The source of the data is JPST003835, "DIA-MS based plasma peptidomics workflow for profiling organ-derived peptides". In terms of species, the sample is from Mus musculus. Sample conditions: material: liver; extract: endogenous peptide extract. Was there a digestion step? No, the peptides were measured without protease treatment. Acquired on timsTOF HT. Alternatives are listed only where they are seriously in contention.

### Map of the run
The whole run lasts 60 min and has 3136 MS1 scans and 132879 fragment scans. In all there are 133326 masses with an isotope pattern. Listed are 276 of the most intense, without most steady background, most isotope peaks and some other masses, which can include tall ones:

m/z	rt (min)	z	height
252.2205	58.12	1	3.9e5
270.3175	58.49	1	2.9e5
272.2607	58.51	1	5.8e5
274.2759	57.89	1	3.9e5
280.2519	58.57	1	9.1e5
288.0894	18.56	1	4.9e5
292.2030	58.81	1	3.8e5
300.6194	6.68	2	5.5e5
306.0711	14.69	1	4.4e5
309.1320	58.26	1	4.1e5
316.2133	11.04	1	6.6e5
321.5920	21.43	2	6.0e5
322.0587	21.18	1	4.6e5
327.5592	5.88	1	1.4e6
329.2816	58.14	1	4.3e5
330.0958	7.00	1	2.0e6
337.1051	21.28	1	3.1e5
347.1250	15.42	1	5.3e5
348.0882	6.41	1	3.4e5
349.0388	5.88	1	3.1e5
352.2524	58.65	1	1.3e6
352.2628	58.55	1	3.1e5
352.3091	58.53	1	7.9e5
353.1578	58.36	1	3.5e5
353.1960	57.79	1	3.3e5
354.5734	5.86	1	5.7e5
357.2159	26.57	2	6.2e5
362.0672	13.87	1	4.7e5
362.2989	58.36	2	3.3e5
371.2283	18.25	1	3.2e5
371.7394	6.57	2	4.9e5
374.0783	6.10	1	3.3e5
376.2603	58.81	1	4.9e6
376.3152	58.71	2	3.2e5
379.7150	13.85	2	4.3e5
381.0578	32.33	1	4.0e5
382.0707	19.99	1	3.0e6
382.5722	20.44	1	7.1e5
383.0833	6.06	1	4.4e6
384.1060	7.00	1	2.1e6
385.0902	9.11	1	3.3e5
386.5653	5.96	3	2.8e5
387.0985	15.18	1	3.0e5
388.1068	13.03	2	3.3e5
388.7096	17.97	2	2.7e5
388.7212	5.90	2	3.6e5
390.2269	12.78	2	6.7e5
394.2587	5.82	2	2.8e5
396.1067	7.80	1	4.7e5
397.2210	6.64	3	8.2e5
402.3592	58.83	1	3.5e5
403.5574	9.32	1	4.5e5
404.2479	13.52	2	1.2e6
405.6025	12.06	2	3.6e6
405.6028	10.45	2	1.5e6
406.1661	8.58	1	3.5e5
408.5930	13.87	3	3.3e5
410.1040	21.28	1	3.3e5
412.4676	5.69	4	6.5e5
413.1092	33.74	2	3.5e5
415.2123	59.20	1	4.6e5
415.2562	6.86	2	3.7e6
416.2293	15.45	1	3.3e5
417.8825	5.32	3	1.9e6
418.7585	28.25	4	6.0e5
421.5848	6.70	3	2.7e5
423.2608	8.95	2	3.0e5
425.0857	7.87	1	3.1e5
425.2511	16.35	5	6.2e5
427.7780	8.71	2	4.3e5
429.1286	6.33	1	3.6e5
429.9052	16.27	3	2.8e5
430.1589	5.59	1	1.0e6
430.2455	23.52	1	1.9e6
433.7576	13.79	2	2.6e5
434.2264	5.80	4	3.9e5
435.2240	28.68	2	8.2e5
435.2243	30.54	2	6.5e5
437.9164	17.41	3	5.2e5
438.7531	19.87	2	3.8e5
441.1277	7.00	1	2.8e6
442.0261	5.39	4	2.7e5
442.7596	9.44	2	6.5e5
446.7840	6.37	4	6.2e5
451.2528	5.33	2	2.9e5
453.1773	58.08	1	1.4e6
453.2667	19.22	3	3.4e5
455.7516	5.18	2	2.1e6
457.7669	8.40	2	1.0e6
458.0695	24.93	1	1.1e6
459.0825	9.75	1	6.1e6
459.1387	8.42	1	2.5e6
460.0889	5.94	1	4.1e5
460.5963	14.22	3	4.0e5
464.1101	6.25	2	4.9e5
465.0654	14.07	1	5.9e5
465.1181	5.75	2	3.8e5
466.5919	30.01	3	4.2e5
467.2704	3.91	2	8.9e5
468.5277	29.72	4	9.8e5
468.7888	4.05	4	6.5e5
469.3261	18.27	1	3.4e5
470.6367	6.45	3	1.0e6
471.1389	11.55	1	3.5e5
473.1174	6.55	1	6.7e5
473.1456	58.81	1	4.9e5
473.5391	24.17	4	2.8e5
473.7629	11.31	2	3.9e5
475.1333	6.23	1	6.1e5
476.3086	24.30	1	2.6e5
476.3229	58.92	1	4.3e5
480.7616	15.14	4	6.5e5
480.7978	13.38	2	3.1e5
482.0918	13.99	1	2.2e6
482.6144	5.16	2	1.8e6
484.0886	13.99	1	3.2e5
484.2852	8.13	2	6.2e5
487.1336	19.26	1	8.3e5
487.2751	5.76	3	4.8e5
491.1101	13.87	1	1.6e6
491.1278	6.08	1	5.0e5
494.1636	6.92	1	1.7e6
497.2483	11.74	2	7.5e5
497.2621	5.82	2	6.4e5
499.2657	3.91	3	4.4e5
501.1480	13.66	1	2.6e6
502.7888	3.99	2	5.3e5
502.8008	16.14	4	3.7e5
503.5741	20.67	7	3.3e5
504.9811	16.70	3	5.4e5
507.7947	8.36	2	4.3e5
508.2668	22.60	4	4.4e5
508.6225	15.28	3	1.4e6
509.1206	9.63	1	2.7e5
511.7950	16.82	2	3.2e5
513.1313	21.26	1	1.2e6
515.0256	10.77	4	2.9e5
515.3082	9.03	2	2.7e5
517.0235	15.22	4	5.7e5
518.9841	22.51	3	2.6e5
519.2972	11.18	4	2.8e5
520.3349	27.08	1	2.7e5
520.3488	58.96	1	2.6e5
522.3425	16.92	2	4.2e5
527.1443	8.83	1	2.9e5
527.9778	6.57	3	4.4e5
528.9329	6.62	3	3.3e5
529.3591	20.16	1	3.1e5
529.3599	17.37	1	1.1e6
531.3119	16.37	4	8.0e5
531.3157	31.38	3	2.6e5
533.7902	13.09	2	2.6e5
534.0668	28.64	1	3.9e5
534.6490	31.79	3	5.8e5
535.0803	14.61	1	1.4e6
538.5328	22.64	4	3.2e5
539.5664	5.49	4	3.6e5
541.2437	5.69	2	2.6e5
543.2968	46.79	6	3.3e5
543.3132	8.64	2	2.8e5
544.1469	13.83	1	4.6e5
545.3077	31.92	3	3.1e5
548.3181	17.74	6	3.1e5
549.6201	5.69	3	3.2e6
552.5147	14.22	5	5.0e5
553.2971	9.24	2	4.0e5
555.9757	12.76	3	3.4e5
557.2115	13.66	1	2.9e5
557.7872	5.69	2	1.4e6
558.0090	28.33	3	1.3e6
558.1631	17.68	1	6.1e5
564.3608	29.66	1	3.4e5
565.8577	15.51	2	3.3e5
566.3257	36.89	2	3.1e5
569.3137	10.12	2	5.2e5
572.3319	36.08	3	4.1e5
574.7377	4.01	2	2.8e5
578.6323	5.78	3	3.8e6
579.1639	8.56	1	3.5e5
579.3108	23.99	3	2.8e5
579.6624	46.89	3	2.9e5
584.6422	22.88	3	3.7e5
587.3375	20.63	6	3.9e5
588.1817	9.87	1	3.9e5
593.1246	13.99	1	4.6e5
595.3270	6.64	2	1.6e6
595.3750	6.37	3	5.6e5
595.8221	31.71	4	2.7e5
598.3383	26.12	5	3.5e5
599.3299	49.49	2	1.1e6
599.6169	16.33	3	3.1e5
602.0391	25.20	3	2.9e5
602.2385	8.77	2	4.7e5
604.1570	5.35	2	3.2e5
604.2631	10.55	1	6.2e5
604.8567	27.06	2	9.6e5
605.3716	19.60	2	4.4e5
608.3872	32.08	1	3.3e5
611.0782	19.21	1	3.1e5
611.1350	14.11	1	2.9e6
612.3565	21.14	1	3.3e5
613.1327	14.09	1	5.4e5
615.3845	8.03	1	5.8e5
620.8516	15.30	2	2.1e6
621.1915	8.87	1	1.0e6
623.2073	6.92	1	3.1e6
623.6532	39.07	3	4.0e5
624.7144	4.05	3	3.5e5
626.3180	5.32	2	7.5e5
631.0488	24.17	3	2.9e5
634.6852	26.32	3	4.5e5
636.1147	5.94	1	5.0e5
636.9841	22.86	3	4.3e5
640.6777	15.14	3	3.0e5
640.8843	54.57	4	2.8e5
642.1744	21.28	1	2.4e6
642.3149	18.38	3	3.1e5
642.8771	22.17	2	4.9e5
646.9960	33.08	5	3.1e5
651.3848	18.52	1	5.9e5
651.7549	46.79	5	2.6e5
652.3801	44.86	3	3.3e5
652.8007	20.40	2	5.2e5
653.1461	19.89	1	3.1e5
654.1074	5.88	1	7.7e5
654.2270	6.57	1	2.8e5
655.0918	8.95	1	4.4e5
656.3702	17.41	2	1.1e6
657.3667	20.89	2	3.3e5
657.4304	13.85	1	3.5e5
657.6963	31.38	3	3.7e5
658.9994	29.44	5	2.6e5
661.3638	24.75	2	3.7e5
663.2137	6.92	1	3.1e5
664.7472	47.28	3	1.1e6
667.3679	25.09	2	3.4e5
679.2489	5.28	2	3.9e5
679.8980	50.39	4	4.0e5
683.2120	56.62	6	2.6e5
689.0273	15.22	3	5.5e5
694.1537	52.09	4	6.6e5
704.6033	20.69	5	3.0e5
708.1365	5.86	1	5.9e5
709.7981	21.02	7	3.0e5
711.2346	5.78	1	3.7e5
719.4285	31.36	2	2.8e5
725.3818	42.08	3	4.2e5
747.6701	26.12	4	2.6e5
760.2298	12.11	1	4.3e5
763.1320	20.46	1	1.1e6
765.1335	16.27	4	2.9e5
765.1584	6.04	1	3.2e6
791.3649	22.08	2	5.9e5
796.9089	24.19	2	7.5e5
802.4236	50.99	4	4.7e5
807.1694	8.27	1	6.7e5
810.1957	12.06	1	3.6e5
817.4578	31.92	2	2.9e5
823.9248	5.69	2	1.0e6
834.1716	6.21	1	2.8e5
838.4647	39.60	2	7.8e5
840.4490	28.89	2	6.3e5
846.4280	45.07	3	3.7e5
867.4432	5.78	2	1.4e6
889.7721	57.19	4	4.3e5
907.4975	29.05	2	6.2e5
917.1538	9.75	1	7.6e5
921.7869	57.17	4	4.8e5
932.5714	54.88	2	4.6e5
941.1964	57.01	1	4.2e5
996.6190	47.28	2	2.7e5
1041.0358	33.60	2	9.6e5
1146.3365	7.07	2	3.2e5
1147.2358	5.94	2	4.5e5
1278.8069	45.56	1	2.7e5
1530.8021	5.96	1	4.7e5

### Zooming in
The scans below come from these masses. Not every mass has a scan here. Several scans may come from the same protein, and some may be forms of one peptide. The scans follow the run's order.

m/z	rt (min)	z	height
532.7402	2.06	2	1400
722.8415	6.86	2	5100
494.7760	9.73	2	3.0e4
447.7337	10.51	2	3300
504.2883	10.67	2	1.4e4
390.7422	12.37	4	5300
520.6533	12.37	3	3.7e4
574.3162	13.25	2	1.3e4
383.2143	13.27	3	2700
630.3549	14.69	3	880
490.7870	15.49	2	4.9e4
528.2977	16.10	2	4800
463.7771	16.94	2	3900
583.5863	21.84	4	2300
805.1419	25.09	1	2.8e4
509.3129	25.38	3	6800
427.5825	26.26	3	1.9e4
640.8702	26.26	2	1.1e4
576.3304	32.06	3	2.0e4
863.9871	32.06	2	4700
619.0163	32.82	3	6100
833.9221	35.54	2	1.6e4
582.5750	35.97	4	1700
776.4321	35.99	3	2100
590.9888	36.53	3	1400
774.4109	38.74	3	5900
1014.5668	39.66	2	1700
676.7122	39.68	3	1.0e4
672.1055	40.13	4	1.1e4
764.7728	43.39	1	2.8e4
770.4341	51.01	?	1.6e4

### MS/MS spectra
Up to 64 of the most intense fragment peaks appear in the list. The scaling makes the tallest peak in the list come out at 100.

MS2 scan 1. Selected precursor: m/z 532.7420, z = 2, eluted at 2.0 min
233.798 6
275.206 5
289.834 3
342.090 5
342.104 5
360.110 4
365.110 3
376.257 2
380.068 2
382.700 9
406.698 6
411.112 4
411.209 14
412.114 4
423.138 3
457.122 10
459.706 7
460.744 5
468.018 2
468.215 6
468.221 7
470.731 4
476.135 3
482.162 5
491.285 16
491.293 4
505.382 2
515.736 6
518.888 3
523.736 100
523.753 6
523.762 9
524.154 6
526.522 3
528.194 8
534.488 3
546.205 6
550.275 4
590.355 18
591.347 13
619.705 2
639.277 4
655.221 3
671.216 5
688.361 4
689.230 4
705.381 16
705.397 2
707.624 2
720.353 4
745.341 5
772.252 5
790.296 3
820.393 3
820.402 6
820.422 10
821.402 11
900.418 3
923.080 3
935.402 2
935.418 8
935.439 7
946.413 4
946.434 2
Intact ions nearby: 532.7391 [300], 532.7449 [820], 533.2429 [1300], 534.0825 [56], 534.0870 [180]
Proposed peptide: EDDDVDTKK (prob. 0.99)
From: Prothymosin alpha (Ptma, P26350)
Marked peaks: 275.21 y2, 376.26 y3, 491.29 y4, 590.36 y5, 705.38 y6, 820.40 y7, 935.44 y8, 468.22 y8 2+, 360.11 b3, 689.23 b6, 688.36 y6-NH3, 459.71 y8-NH3 2+, 457.12 b4-H2O, 671.22 b6-H2O, 523.74 parent-H2O 2+

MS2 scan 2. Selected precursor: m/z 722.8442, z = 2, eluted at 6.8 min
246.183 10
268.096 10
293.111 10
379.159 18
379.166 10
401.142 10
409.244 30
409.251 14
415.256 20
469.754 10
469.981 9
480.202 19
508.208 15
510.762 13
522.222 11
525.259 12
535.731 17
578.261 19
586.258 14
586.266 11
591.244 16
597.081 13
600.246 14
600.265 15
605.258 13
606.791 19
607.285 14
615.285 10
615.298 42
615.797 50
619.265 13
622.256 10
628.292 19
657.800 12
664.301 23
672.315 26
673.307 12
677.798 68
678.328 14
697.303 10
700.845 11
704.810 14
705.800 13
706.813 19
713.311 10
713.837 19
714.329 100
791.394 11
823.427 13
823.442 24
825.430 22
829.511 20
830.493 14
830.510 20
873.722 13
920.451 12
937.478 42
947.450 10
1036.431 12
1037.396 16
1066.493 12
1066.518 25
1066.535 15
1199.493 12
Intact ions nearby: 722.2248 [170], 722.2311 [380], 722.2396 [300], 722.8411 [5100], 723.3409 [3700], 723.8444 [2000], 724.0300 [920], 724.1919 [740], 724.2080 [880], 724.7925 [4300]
Proposed peptide: TNYENGKNDYVK (prob. 0.99)
From: Glutathione S-transferase P 1 (Gstp1, P19157)
Marked peaks: 246.18 y2, 409.24 y3, 823.43 y7, 937.48 y8, 1066.52 y9, 615.30 y10 2+, 672.32 y11 2+, 379.16 b3, 508.21 b4, 622.26 b5, 1036.43 b9, 1199.49 b10, 600.25 b10 2+, 920.45 y8-NH3, 525.26 y9-NH3 2+, 606.79 y10-NH3 2+, 591.24 b10-H2O 2+, 713.84 parent-H2O 2+, 714.33 parent-NH3 2+, 615.80 y10 2+ 13C

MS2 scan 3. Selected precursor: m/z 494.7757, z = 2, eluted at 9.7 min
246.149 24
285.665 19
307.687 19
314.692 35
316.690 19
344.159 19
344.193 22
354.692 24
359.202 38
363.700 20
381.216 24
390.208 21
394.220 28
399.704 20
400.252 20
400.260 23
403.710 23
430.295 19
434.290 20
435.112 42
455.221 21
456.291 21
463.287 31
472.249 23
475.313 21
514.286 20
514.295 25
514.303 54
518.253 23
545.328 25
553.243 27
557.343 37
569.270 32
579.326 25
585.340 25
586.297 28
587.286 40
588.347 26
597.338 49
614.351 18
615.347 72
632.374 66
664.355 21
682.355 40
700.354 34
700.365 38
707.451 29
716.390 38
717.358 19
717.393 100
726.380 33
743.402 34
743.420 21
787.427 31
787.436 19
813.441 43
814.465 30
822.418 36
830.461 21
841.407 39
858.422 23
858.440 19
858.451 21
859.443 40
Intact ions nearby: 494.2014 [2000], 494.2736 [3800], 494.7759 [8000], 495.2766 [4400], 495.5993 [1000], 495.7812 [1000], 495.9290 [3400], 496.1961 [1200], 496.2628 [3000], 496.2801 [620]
Proposed peptide: SAIKNTQNL (prob. 0.99)
From: Murinoglobulin-2 (Mug2, P28666)
Marked peaks: 246.15 y2, 717.39 y6, 359.20 y6 2+, 830.46 y7, 400.25 b4, 514.30 b5, 615.35 b6, 743.40 b7, 700.37 y6-NH3, 813.44 y7-NH3, 597.34 b6-H2O, 726.38 b7-NH3, 363.70 b7-NH3 2+, 344.16 internal NTQ, 344.19 internal KNT, 472.25 internal KNTQ

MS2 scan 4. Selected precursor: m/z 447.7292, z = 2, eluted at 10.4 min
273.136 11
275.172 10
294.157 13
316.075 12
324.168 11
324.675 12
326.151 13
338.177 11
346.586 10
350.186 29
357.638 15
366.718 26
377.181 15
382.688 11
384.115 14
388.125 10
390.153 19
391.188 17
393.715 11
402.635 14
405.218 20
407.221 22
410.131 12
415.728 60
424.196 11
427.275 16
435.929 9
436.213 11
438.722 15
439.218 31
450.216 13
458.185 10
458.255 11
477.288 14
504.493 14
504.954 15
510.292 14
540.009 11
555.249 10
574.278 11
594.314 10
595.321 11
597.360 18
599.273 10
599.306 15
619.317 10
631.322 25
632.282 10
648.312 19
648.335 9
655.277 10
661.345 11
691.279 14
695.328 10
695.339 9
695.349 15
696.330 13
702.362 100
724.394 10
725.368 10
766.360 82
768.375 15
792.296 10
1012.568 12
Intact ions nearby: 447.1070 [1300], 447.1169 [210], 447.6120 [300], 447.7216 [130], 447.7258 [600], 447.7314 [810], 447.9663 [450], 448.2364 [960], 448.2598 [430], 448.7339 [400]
Proposed peptide: unidentified

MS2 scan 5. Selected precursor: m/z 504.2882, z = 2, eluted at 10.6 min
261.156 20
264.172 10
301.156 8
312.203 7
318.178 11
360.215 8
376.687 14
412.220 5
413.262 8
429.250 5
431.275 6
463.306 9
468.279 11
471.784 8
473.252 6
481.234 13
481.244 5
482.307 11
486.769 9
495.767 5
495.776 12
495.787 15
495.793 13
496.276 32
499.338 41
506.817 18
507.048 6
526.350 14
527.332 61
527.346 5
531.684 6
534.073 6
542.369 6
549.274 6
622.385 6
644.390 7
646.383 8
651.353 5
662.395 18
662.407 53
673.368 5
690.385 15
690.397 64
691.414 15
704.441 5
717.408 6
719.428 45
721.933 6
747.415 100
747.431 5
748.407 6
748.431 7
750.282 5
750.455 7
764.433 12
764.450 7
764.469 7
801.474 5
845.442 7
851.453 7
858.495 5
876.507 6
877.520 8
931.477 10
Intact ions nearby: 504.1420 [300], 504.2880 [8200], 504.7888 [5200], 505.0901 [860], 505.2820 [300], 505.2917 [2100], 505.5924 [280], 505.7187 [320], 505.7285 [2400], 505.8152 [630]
Proposed peptide: RSLGLYGKN (prob. 0.99)
From: Glutathione S-transferase P 1 (Gstp1, P19157) (or a close relative)
Marked peaks: 261.16 y2, 318.18 y3, 481.24 y4, 651.35 y6, 764.43 y7, 851.45 y8, 527.33 b5, 264.17 b5 2+, 690.40 b6, 747.42 b7, 301.16 y3-NH3, 673.37 b6-NH3, 858.50 b8-NH3, 429.25 b8-H2O 2+, 499.34 a5, 719.43 a7, 495.78 parent-NH3 2+

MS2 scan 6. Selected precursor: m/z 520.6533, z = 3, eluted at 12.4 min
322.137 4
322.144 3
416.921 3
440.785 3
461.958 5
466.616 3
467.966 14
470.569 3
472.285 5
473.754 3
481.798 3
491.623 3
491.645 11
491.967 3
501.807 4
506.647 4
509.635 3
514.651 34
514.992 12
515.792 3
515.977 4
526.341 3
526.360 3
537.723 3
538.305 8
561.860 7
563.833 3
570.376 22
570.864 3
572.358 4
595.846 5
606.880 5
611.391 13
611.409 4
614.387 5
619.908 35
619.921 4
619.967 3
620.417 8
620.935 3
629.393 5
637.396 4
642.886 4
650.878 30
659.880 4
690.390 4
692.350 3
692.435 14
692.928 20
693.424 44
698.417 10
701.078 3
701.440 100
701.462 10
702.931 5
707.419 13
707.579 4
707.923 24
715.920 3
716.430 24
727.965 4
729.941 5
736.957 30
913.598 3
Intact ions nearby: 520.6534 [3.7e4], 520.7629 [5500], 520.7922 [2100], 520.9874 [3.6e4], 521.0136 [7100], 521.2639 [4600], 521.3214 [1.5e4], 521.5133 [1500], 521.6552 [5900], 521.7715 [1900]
Proposed peptide: SAYVARLSARPKIK (prob. 0.99)
From: Glutathione S-transferase P 1 (Gstp1, P19157) (or a close relative)
Marked peaks: 570.38 y10 2+, 619.91 y11 2+, 701.44 y12 2+, 736.96 y13 2+, 491.65 y13 3+, 322.14 b3, 538.31 b10 2+, 650.88 b12 2+, 707.42 b13 2+, 526.34 y9-NH3 2+, 561.86 y10-NH3 2+, 611.39 y11-NH3 2+, 692.44 y12-H2O 2+, 692.93 y12-NH3 2+, 698.42 b13-H2O 2+, 514.65 parent-H2O 3+

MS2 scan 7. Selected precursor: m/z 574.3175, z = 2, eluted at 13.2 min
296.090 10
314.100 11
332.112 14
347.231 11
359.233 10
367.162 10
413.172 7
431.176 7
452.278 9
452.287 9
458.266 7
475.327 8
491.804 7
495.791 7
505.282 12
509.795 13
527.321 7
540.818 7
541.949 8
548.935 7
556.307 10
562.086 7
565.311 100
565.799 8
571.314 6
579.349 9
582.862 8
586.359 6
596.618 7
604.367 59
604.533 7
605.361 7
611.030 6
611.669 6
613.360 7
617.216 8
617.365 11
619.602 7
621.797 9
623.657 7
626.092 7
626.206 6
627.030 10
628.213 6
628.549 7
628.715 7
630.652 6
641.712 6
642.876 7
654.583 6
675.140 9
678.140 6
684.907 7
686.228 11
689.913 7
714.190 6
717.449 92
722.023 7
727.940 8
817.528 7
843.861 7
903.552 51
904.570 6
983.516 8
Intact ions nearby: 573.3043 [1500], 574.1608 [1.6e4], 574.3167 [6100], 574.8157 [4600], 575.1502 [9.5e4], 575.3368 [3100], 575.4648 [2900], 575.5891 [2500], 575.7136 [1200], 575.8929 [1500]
Proposed peptide: EDSVIEKSLK (prob. 0.99)
From: Mitochondrial proton/calcium exchanger protein (Letm1, Q9Z2I0)
Marked peaks: 347.23 y3, 475.33 y4, 604.37 y5, 717.45 y6, 359.23 y6 2+, 903.55 y8, 452.28 y8 2+, 509.80 y9 2+, 332.11 b3, 431.18 b4, 586.36 y5-H2O, 314.10 b3-H2O, 413.17 b4-H2O, 983.52 b9-H2O, 565.31 parent-H2O 2+, 565.80 parent-NH3 2+

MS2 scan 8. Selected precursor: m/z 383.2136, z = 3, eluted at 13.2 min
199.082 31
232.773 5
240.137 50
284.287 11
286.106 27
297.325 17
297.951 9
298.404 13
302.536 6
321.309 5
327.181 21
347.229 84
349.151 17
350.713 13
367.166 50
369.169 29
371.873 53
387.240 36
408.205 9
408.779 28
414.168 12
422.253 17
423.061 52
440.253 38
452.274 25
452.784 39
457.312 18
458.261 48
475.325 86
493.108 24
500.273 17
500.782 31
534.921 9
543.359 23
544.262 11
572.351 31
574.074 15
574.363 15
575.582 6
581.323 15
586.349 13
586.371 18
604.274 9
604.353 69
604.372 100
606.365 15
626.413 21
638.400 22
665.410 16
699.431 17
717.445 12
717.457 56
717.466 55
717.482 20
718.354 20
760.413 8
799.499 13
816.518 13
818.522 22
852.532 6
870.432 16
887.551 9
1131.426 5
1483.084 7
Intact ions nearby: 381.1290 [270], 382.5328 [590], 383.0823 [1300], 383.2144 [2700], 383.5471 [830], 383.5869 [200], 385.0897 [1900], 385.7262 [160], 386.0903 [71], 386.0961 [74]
The same neutral mass as scan 7, in a different charge state and at about the same time. Recurring here: that scan's y3, y4, y5, y6 and y8 2+.
Proposed peptide: EDSVIEKSLK (prob. 0.99)
From: Mitochondrial proton/calcium exchanger protein (Letm1, Q9Z2I0)
Marked peaks: 347.23 y3, 475.33 y4, 604.37 y5, 717.45 y6, 816.52 y7, 452.27 y8 2+, 544.26 b5, 457.31 y4-H2O, 586.35 y5-H2O, 699.43 y6-H2O, 350.71 y6-NH3 2+, 799.50 y7-NH3, 500.78 y9-H2O 2+, 870.43 b8-H2O, 458.26 internal IEKS

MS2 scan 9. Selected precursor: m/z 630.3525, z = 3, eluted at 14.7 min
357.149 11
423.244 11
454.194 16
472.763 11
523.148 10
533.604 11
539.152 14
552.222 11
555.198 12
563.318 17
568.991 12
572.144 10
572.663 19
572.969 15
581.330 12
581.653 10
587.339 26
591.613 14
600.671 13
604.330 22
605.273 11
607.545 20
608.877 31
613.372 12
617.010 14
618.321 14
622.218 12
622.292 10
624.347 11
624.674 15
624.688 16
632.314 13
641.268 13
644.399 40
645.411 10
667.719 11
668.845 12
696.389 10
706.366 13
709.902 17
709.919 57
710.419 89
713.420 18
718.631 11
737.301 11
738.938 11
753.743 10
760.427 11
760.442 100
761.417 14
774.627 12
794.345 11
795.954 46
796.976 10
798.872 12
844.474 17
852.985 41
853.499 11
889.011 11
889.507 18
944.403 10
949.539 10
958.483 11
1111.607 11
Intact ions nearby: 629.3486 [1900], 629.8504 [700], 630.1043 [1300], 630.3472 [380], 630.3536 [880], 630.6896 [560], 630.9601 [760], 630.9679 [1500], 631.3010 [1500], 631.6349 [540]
Proposed peptide: (+42.01)-AANATMATSGSARKRLLK (prob. 0.90)
From: Eukaryotic initiation factor 4A-III (Eif4a3, Q91VC3)
Marked peaks: 608.88 y11 2+, 644.40 y12 2+, 709.92 y13 2+, 760.44 y14 2+, 795.95 y15 2+, 852.99 y16 2+, 568.99 y16 3+, 844.47 y16-NH3 2+, 454.19 b5-NH3, 624.35 parent-H2O 3+, 624.67 parent-NH3 3+, 710.42 y13 2+ 13C

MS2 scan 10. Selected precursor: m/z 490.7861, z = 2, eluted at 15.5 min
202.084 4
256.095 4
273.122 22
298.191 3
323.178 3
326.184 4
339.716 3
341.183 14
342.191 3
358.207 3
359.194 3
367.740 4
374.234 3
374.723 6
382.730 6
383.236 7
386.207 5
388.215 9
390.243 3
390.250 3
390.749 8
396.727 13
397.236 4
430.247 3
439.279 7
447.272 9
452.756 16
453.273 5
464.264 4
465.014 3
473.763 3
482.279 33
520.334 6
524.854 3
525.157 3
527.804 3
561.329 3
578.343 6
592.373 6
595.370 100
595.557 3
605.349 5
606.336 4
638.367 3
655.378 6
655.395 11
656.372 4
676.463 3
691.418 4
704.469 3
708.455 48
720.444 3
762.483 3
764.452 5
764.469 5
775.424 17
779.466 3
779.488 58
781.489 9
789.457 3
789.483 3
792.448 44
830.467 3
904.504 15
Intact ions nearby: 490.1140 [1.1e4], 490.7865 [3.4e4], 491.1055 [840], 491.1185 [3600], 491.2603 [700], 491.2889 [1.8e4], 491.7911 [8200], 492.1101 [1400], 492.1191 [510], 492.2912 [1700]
Proposed peptide: SNAILRHLG (prob. 0.99)
From: Glutathione S-transferase P 1 (Gstp1, P19157) (or a close relative)
Marked peaks: 326.18 y3, 482.28 y4, 595.37 y5, 298.19 y5 2+, 708.46 y6, 779.49 y7, 390.25 y7 2+, 447.27 y8 2+, 202.08 b2, 273.12 b3, 386.21 b4, 655.40 b6, 792.45 b7, 396.73 b7 2+, 453.27 b8 2+, 578.34 y5-NH3, 691.42 y6-NH3, 256.10 b3-NH3, 638.37 b6-NH3, 775.42 b7-NH3, 388.22 b7-NH3 2+, 358.21 a4, 764.45 a7

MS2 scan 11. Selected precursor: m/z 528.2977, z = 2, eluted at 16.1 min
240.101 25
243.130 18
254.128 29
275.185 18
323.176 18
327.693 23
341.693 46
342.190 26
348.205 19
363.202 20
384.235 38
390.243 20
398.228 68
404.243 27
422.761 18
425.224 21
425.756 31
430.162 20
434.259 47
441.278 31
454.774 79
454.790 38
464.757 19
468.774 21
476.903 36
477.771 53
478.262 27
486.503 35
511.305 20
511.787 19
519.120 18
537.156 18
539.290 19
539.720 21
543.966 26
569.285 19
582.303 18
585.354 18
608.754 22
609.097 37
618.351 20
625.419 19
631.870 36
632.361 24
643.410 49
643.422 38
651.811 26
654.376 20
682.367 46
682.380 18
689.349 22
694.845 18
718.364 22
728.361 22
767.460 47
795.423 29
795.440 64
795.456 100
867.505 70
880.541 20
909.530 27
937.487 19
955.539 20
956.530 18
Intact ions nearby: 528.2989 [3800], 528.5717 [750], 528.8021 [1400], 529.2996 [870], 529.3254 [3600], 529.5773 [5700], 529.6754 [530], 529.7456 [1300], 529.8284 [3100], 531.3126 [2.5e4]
Proposed peptide: TSSHRLLLE (prob. 0.99)
From: Probable imidazolonepropionase (Amdhd1, Q9DBA8)
Marked peaks: 643.41 y5, 867.51 y7, 434.26 y7 2+, 477.77 y8 2+, 569.29 b5, 682.37 b6, 795.44 b7, 398.23 b7 2+, 454.77 b8 2+, 243.13 y2-H2O, 468.77 y8-H2O 2+

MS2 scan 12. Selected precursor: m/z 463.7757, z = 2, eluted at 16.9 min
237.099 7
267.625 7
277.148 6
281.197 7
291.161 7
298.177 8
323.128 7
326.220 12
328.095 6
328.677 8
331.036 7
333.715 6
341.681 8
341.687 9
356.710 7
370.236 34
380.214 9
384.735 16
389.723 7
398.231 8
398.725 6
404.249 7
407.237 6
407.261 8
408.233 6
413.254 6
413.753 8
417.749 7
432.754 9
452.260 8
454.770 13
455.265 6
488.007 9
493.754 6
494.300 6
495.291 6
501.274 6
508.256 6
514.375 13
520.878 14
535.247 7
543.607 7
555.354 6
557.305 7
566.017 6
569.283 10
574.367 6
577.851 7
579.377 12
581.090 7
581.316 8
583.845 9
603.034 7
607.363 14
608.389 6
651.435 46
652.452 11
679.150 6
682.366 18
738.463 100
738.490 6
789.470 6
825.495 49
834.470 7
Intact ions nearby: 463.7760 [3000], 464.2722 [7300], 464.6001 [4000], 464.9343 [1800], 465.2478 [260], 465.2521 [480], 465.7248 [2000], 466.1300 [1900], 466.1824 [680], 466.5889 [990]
Compared with scan 11, the neutral mass is about 129.04 Da lighter. Recurring here: scan 11's b5, b6 and b7 2+. Shifted by that mass, divided by the ion's charge: that scan's y5 to 514.38 (y4 here), y7 to 738.46 (y6 here), y8 2+ to 413.25 (y7 2+ here).
Proposed peptide: TSSHRLLL (prob. 0.99)
From: Probable imidazolonepropionase (Amdhd1, Q9DBA8)
Marked peaks: 514.38 y4, 651.44 y5, 326.22 y5 2+, 738.46 y6, 825.50 y7, 413.25 y7 2+, 569.28 b5, 682.37 b6, 341.69 b6 2+, 398.23 b7 2+, 404.25 y7-H2O 2+, 454.77 parent-H2O 2+, 455.27 parent-NH3 2+

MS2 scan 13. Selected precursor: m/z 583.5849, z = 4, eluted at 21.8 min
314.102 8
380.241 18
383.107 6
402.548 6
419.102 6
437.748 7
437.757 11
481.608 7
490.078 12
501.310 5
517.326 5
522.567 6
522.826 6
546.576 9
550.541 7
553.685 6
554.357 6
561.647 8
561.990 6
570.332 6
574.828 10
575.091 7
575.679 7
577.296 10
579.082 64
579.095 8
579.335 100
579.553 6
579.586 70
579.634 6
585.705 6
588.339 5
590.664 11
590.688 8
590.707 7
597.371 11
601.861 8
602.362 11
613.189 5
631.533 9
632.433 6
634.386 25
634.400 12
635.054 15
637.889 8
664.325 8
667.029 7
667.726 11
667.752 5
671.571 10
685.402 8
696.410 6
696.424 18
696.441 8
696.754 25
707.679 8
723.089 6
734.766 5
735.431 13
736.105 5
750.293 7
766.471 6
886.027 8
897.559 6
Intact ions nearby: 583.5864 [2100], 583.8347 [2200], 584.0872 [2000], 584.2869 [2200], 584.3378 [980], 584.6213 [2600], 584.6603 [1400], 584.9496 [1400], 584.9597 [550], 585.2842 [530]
Proposed peptide: EDSVIEKSLKSLKDKNKKLE (prob. 0.90)
From: Mitochondrial proton/calcium exchanger protein (Letm1, Q9Z2I0)
Marked peaks: 380.24 y6 2+, 437.76 y7 2+, 601.86 y10 2+, 553.69 y14 3+, 634.39 y16 3+, 696.42 y18 3+, 522.57 y18 4+, 734.77 y19 3+, 886.03 y15-NH3 2+, 314.10 b3-H2O, 579.08 parent-H2O 4+, 579.34 parent-NH3 4+, 579.59 parent-NH3 4+ 13C, 602.36 y10 2+ 13C, 696.75 y18 3+ 13C

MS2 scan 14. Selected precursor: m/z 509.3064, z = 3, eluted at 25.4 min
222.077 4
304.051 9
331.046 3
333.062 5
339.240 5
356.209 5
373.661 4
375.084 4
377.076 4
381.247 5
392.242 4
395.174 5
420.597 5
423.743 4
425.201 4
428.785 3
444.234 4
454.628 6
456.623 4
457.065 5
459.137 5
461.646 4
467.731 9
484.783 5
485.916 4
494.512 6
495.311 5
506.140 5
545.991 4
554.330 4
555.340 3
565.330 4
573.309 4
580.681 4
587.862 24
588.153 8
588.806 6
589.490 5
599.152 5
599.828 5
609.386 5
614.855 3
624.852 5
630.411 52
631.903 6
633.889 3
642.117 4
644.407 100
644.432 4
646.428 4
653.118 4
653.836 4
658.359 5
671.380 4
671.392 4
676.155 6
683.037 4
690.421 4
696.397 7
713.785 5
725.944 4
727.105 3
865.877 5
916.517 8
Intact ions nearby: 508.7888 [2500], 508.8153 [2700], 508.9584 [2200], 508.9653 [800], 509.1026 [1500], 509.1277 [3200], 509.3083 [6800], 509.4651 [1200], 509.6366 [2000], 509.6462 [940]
Proposed peptide: AILRHLGRSLGLYG (prob. 0.90)
From: Glutathione S-transferase P 1 (Gstp1, P19157) (or a close relative)
Marked peaks: 614.86 y11 2+, 671.39 y12 2+, 381.25 b7 2+, 587.86 b11 2+, 644.41 b12 2+, 725.94 b13 2+

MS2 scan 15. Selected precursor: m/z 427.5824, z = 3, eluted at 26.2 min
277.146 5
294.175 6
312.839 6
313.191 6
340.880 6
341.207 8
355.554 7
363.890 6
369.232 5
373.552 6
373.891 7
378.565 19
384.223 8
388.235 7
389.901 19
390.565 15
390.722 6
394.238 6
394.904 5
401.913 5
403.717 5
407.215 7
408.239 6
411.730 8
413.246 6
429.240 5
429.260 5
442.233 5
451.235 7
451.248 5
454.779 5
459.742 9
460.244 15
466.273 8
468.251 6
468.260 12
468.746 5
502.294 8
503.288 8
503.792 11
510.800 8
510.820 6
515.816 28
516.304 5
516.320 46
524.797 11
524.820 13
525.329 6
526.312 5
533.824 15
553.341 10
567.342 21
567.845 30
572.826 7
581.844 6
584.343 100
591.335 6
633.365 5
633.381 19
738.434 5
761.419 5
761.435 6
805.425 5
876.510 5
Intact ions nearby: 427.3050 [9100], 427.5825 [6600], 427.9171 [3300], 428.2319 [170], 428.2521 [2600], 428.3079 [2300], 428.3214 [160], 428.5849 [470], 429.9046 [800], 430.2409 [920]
Proposed peptide: (+42.01)-AHRLQMRLLT (prob. 0.99)
From: Haloacid dehalogenase-like hydrolase domain-containing protein 3 (Hdhd3, Q9CYW4)
Marked peaks: 633.38 y5, 761.44 y6, 515.82 y8 2+, 584.34 y9 2+, 389.90 y9 3+, 407.22 b3, 468.25 b7 2+, 524.80 b8 2+, 502.29 b4-H2O, 459.74 b7-NH3 2+, 572.83 b9-NH3 2+

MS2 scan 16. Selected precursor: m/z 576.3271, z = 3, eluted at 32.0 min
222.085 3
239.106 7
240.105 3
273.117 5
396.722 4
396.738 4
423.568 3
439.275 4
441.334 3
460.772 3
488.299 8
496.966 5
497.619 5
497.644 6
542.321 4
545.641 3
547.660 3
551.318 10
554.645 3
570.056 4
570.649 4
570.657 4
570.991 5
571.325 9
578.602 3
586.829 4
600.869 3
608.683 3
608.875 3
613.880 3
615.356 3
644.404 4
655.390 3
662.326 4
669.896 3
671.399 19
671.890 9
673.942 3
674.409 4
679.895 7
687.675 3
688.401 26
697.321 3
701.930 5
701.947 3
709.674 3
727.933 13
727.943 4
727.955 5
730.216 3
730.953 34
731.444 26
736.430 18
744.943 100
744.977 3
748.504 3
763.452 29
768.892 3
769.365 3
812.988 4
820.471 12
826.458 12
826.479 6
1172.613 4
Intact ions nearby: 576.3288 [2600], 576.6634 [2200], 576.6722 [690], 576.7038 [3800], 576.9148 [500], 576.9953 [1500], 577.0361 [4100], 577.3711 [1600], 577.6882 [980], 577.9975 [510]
Compared with scan 14, this peptide measures about 201.06 Da heavier. Shared peaks include scan 14's y12 2+. Shifted by that mass, divided by the ion's charge: scan 14's b11 2+ to 688.40 (b13 2+ here), b12 2+ to 744.94 (b14 2+ here), b13 2+ to 826.48 (b15 2+ here).
Proposed peptide: SNAILRHLGRSLGLYG (prob. 0.99)
From: Glutathione S-transferase P 1 (Gstp1, P19157) (or a close relative)
Marked peaks: 239.11 y2, 671.40 y12 2+, 727.93 y13 2+, 763.45 y14 2+, 820.47 y15 2+, 273.12 b3, 655.39 b6, 396.72 b7 2+, 688.40 b13 2+, 744.94 b14 2+, 826.48 b15 2+, 551.32 b10-NH3 2+, 679.90 b13-NH3 2+, 736.43 b14-NH3 2+, 570.66 parent-NH3 3+, 570.99 parent-NH3 3+ 13C, 571.33 parent-NH3 3+ 13C2

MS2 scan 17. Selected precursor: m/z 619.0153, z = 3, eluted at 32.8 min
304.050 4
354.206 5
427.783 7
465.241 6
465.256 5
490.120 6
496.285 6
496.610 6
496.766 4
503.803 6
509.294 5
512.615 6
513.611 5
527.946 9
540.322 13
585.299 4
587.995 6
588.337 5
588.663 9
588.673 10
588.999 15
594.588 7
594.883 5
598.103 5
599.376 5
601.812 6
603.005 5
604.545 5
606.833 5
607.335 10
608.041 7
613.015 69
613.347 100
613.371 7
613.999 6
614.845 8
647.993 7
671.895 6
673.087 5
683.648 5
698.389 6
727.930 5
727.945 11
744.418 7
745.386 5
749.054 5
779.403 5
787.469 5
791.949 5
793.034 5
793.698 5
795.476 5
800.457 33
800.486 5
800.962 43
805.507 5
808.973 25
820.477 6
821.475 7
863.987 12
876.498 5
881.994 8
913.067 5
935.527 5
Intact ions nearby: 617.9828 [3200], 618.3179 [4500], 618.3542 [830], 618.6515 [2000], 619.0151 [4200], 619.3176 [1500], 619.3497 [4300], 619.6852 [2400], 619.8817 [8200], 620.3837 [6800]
Against scan 16, the neutral mass is about 128.06 Da heavier. Recurring here: that scan's y13 2+ and y15 2+. Moved by the same mass, divided by the ion's charge: that scan's b14 2+ to 808.97 (b15 2+ here).
Proposed peptide: QSNAILRHLGRSLGLYG (prob. 0.90)
From: Glutathione S-transferase P 1 (Gstp1, P19157) (or a close relative)
Marked peaks: 935.53 y9, 614.85 y11 2+, 727.93 y13 2+, 820.48 y15 2+, 863.99 y16 2+, 808.97 b15 2+, 800.46 b15-NH3 2+, 881.99 b16-NH3 2+, 613.02 parent-H2O 3+, 613.35 parent-H2O 3+ 13C, 800.96 b15-NH3 2+ 13C

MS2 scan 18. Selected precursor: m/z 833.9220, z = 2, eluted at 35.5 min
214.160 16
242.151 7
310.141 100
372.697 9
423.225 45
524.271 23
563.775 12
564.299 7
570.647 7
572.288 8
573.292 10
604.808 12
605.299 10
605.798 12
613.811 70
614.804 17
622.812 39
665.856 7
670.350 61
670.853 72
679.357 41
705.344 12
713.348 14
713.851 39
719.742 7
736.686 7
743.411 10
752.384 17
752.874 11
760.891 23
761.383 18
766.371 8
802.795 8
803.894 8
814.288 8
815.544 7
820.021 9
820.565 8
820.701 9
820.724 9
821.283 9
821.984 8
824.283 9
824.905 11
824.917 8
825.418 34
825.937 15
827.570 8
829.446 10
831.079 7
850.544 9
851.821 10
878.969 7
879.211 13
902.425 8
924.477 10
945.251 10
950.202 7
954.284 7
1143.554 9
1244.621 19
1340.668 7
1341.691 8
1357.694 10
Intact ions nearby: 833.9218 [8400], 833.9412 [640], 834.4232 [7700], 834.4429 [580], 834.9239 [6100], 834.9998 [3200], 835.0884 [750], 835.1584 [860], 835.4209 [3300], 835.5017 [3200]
Proposed peptide: QLPKFEDGDLTLYQ (prob. 0.99)
From: Glutathione S-transferase P 1 (Gstp1, P19157) (or a close relative)
Marked peaks: 310.14 y2, 423.23 y3, 524.27 y4, 752.38 y6, 713.35 y12 2+, 242.15 b2, 743.41 b6, 1143.55 b10, 572.29 b10 2+, 1244.62 b11, 622.81 b11 2+, 1357.69 b12, 679.36 b12 2+, 760.89 b13 2+, 761.38 y13-NH3 2+, 563.78 b10-NH3 2+, 613.81 b11-H2O 2+, 1340.67 b12-NH3, 670.35 b12-H2O 2+, 824.92 parent-H2O 2+, 825.42 parent-NH3 2+, 670.85 b12-H2O 2+ 13C

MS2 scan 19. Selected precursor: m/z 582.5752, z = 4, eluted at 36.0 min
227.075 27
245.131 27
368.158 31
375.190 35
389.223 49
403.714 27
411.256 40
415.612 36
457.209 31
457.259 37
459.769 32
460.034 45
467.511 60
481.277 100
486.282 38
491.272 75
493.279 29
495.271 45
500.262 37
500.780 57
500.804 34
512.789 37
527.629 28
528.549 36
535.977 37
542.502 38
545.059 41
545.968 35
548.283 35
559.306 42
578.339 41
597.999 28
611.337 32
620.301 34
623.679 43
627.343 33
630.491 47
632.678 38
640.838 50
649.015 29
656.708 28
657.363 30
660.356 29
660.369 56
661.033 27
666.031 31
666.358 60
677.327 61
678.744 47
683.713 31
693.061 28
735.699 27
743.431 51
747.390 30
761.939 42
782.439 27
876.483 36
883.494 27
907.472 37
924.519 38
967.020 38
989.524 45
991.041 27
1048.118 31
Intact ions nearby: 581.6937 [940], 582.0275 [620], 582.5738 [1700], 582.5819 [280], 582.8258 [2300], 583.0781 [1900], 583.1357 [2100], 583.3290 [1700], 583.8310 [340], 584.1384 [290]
Proposed peptide: GKNDYVKALPGHLKPFETLLS (prob. 0.90)
From: Glutathione S-transferase P 1 (Gstp1, P19157) (or a close relative)
Marked peaks: 761.94 y14 2+, 677.33 b6, 989.52 b9, 495.27 b9 2+, 640.84 b12 2+, 883.49 b16 2+, 666.03 b18 3+

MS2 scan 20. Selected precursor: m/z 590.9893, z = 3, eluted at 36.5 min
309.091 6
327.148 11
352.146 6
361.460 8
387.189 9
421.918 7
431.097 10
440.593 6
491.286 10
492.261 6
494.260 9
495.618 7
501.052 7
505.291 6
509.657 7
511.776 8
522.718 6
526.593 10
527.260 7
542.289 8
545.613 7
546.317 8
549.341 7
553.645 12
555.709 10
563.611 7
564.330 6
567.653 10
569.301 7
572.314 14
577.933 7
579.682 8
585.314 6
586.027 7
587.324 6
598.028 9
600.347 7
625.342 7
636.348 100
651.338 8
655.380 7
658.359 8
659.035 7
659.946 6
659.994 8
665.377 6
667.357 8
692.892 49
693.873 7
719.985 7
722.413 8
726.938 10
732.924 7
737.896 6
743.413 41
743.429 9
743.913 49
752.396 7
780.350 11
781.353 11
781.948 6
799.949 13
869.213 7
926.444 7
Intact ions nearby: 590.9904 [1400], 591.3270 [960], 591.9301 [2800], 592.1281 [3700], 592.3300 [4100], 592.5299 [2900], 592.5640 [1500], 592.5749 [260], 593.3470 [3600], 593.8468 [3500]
Proposed peptide: GDLTLYQSNAILRHLG (prob. 0.90)
From: Glutathione S-transferase P 1 (Gstp1, P19157) (or a close relative)
Marked peaks: 636.35 y11 2+, 692.89 y12 2+, 743.41 y13 2+, 799.95 y14 2+, 387.19 b4, 585.31 parent-NH3 3+, 491.29 internal LTLY, 743.91 y13 2+ 13C

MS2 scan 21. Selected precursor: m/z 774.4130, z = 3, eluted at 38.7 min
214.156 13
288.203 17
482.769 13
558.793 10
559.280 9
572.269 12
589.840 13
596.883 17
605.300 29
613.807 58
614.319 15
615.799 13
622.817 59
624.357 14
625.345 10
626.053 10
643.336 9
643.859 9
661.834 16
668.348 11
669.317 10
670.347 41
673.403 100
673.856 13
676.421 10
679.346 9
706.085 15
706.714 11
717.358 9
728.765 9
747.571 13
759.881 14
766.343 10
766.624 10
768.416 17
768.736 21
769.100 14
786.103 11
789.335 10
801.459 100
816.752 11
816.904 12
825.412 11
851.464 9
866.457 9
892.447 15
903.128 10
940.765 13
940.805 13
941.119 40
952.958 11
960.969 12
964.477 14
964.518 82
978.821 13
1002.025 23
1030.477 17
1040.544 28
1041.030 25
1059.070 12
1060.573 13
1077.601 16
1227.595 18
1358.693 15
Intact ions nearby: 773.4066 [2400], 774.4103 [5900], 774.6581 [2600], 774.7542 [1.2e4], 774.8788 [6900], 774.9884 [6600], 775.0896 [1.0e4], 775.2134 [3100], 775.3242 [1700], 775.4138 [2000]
Against scan 18, this peptide measures about 654.39 Da heavier. Recurring here: that scan's b11 2+ and b12 2+. Moved by the same mass, divided by the ion's charge: scan 18's y2 to 964.52 (y8 here), y3 to 1077.60 (y9 here), y12 2+ to 1040.54 (y18 2+ here).
Proposed peptide: QLPKFEDGDLTLYQSNAILR (prob. 0.90)
From: Glutathione S-transferase P 1 (Gstp1, P19157) (or a close relative)
Marked peaks: 288.20 y2, 673.40 y6, 801.46 y7, 964.52 y8, 482.77 y8 2+, 1077.60 y9, 589.84 y10 2+, 1040.54 y18 2+, 1030.48 b9, 622.82 b11 2+, 679.35 b12 2+, 960.97 b17 2+, 1060.57 y9-NH3, 1227.60 b11-NH3, 613.81 b11-H2O 2+, 670.35 b12-H2O 2+, 214.16 a2, 768.42 parent-H2O 3+, 768.74 parent-NH3 3+

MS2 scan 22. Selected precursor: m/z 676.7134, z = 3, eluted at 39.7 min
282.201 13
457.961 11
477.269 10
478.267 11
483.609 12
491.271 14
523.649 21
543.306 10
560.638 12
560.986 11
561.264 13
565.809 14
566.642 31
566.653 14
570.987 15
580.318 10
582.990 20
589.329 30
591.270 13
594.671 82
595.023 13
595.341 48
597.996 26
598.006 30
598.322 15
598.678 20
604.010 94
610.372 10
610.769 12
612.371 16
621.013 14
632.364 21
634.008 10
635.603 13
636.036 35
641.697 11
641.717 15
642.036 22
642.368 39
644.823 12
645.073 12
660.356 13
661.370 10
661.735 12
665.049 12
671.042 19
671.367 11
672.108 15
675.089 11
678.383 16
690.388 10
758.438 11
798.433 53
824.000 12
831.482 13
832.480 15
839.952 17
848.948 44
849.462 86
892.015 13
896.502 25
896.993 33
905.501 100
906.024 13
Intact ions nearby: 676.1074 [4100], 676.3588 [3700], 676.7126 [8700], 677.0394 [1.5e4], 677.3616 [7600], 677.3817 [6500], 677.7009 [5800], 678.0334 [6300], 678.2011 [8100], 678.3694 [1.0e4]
Proposed peptide: DYVKALPGHLKPFETLLS (prob. 0.90)
From: Glutathione S-transferase P 1 (Gstp1, P19157) (or a close relative)
Marked peaks: 690.39 b6, 491.27 b9 2+, 798.43 b14 2+, 848.95 b15 2+, 905.50 b16 2+, 661.37 y12-NH3 2+, 839.95 b15-H2O 2+, 896.50 b16-H2O 2+, 896.99 b16-NH3 2+, 671.04 parent-NH3 3+

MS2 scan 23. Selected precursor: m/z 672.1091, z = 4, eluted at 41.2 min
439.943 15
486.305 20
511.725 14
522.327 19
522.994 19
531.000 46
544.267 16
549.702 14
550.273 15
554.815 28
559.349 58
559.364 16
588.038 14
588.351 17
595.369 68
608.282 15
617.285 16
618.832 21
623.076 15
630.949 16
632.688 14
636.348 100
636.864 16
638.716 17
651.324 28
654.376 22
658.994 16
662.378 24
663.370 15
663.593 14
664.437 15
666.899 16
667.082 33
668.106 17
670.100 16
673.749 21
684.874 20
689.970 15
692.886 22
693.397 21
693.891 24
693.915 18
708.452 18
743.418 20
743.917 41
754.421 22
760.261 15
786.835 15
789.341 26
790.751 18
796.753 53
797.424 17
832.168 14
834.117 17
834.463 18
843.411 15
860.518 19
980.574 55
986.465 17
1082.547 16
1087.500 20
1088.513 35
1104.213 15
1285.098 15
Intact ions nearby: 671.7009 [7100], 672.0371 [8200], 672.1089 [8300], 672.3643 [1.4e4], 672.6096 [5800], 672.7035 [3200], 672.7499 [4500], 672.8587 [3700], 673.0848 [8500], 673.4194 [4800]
Compared with scan 20, the neutral mass is about 914.46 Da heavier. Recurring here: scan 20's y11 2+, y12 2+ and y13 2+.
Proposed peptide: GQLPKFEDGDLTLYQSNAILRHLG (prob. 0.90)
From: Glutathione S-transferase P 1 (Gstp1, P19157) (or a close relative)
Marked peaks: 595.37 y5, 708.45 y6, 980.57 y9, 554.82 y10 2+, 636.35 y11 2+, 692.89 y12 2+, 743.42 y13 2+, 834.12 y22 3+, 1087.50 b10, 544.27 b10 2+, 651.32 b12 2+

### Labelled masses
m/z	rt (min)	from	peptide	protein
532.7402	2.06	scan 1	EDDDVDTKK	Ptma
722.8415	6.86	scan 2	TNYENGKNDYVK	Gstp1
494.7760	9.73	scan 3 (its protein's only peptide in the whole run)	SAIKNTQNL	Mug2 (rests on one peptide)
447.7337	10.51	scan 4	unlabelled	-
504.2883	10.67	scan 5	RSLGLYGKN	Gstp1 (or a close relative)
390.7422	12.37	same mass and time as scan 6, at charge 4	SAYVARLSARPKIK	Gstp1 (or a close relative)
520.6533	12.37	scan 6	SAYVARLSARPKIK	Gstp1 (or a close relative)
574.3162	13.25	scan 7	EDSVIEKSLK	Letm1
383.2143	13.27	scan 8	EDSVIEKSLK	Letm1
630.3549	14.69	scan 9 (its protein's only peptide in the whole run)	(+42.01)-AANATMATSGSARKRLLK	Eif4a3 (rests on one peptide)
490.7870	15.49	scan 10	SNAILRHLG	Gstp1 (or a close relative)
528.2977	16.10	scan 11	TSSHRLLLE	Amdhd1
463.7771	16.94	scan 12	TSSHRLLL	Amdhd1
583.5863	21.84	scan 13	EDSVIEKSLKSLKDKNKKLE	Letm1
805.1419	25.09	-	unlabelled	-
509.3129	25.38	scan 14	AILRHLGRSLGLYG	Gstp1 (or a close relative)
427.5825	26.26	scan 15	(+42.01)-AHRLQMRLLT	Hdhd3
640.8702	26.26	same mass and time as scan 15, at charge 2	(+42.01)-AHRLQMRLLT	Hdhd3
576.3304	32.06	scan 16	SNAILRHLGRSLGLYG	Gstp1 (or a close relative)
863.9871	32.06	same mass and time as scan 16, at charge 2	SNAILRHLGRSLGLYG	Gstp1 (or a close relative)
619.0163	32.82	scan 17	QSNAILRHLGRSLGLYG	Gstp1 (or a close relative)
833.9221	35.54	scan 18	QLPKFEDGDLTLYQ	Gstp1 (or a close relative)
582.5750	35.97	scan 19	GKNDYVKALPGHLKPFETLLS	Gstp1 (or a close relative)
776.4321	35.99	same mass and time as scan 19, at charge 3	GKNDYVKALPGHLKPFETLLS	Gstp1 (or a close relative)
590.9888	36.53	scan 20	GDLTLYQSNAILRHLG	Gstp1 (or a close relative)
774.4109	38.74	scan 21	QLPKFEDGDLTLYQSNAILR	Gstp1 (or a close relative)
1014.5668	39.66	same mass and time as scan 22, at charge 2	DYVKALPGHLKPFETLLS	Gstp1 (or a close relative)
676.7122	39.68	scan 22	DYVKALPGHLKPFETLLS	Gstp1 (or a close relative)
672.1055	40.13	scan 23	GQLPKFEDGDLTLYQSNAILRHLG	Gstp1 (or a close relative)
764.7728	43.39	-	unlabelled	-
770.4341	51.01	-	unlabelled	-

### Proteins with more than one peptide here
- Scans 2, 5, 6, 10, 14, 16, 17, 18, 19, 20, 21, 22 and 23: 13 peptides of Glutathione S-transferase P 1 (Gstp1, P19157). These scans cover residues 51-83, 110-135 and 178-191 of its 210 residues. 12 of the peptides could also come from a close relative.
- Scans 7, 8 and 13: 2 peptides of Mitochondrial proton/calcium exchanger protein (Letm1, Q9Z2I0). These scans cover residues 115-134 of its 738 residues.
- Scans 11 and 12: 2 peptides of Probable imidazolonepropionase (Amdhd1, Q9DBA8). These scans cover residues 2-10 of its 426 residues.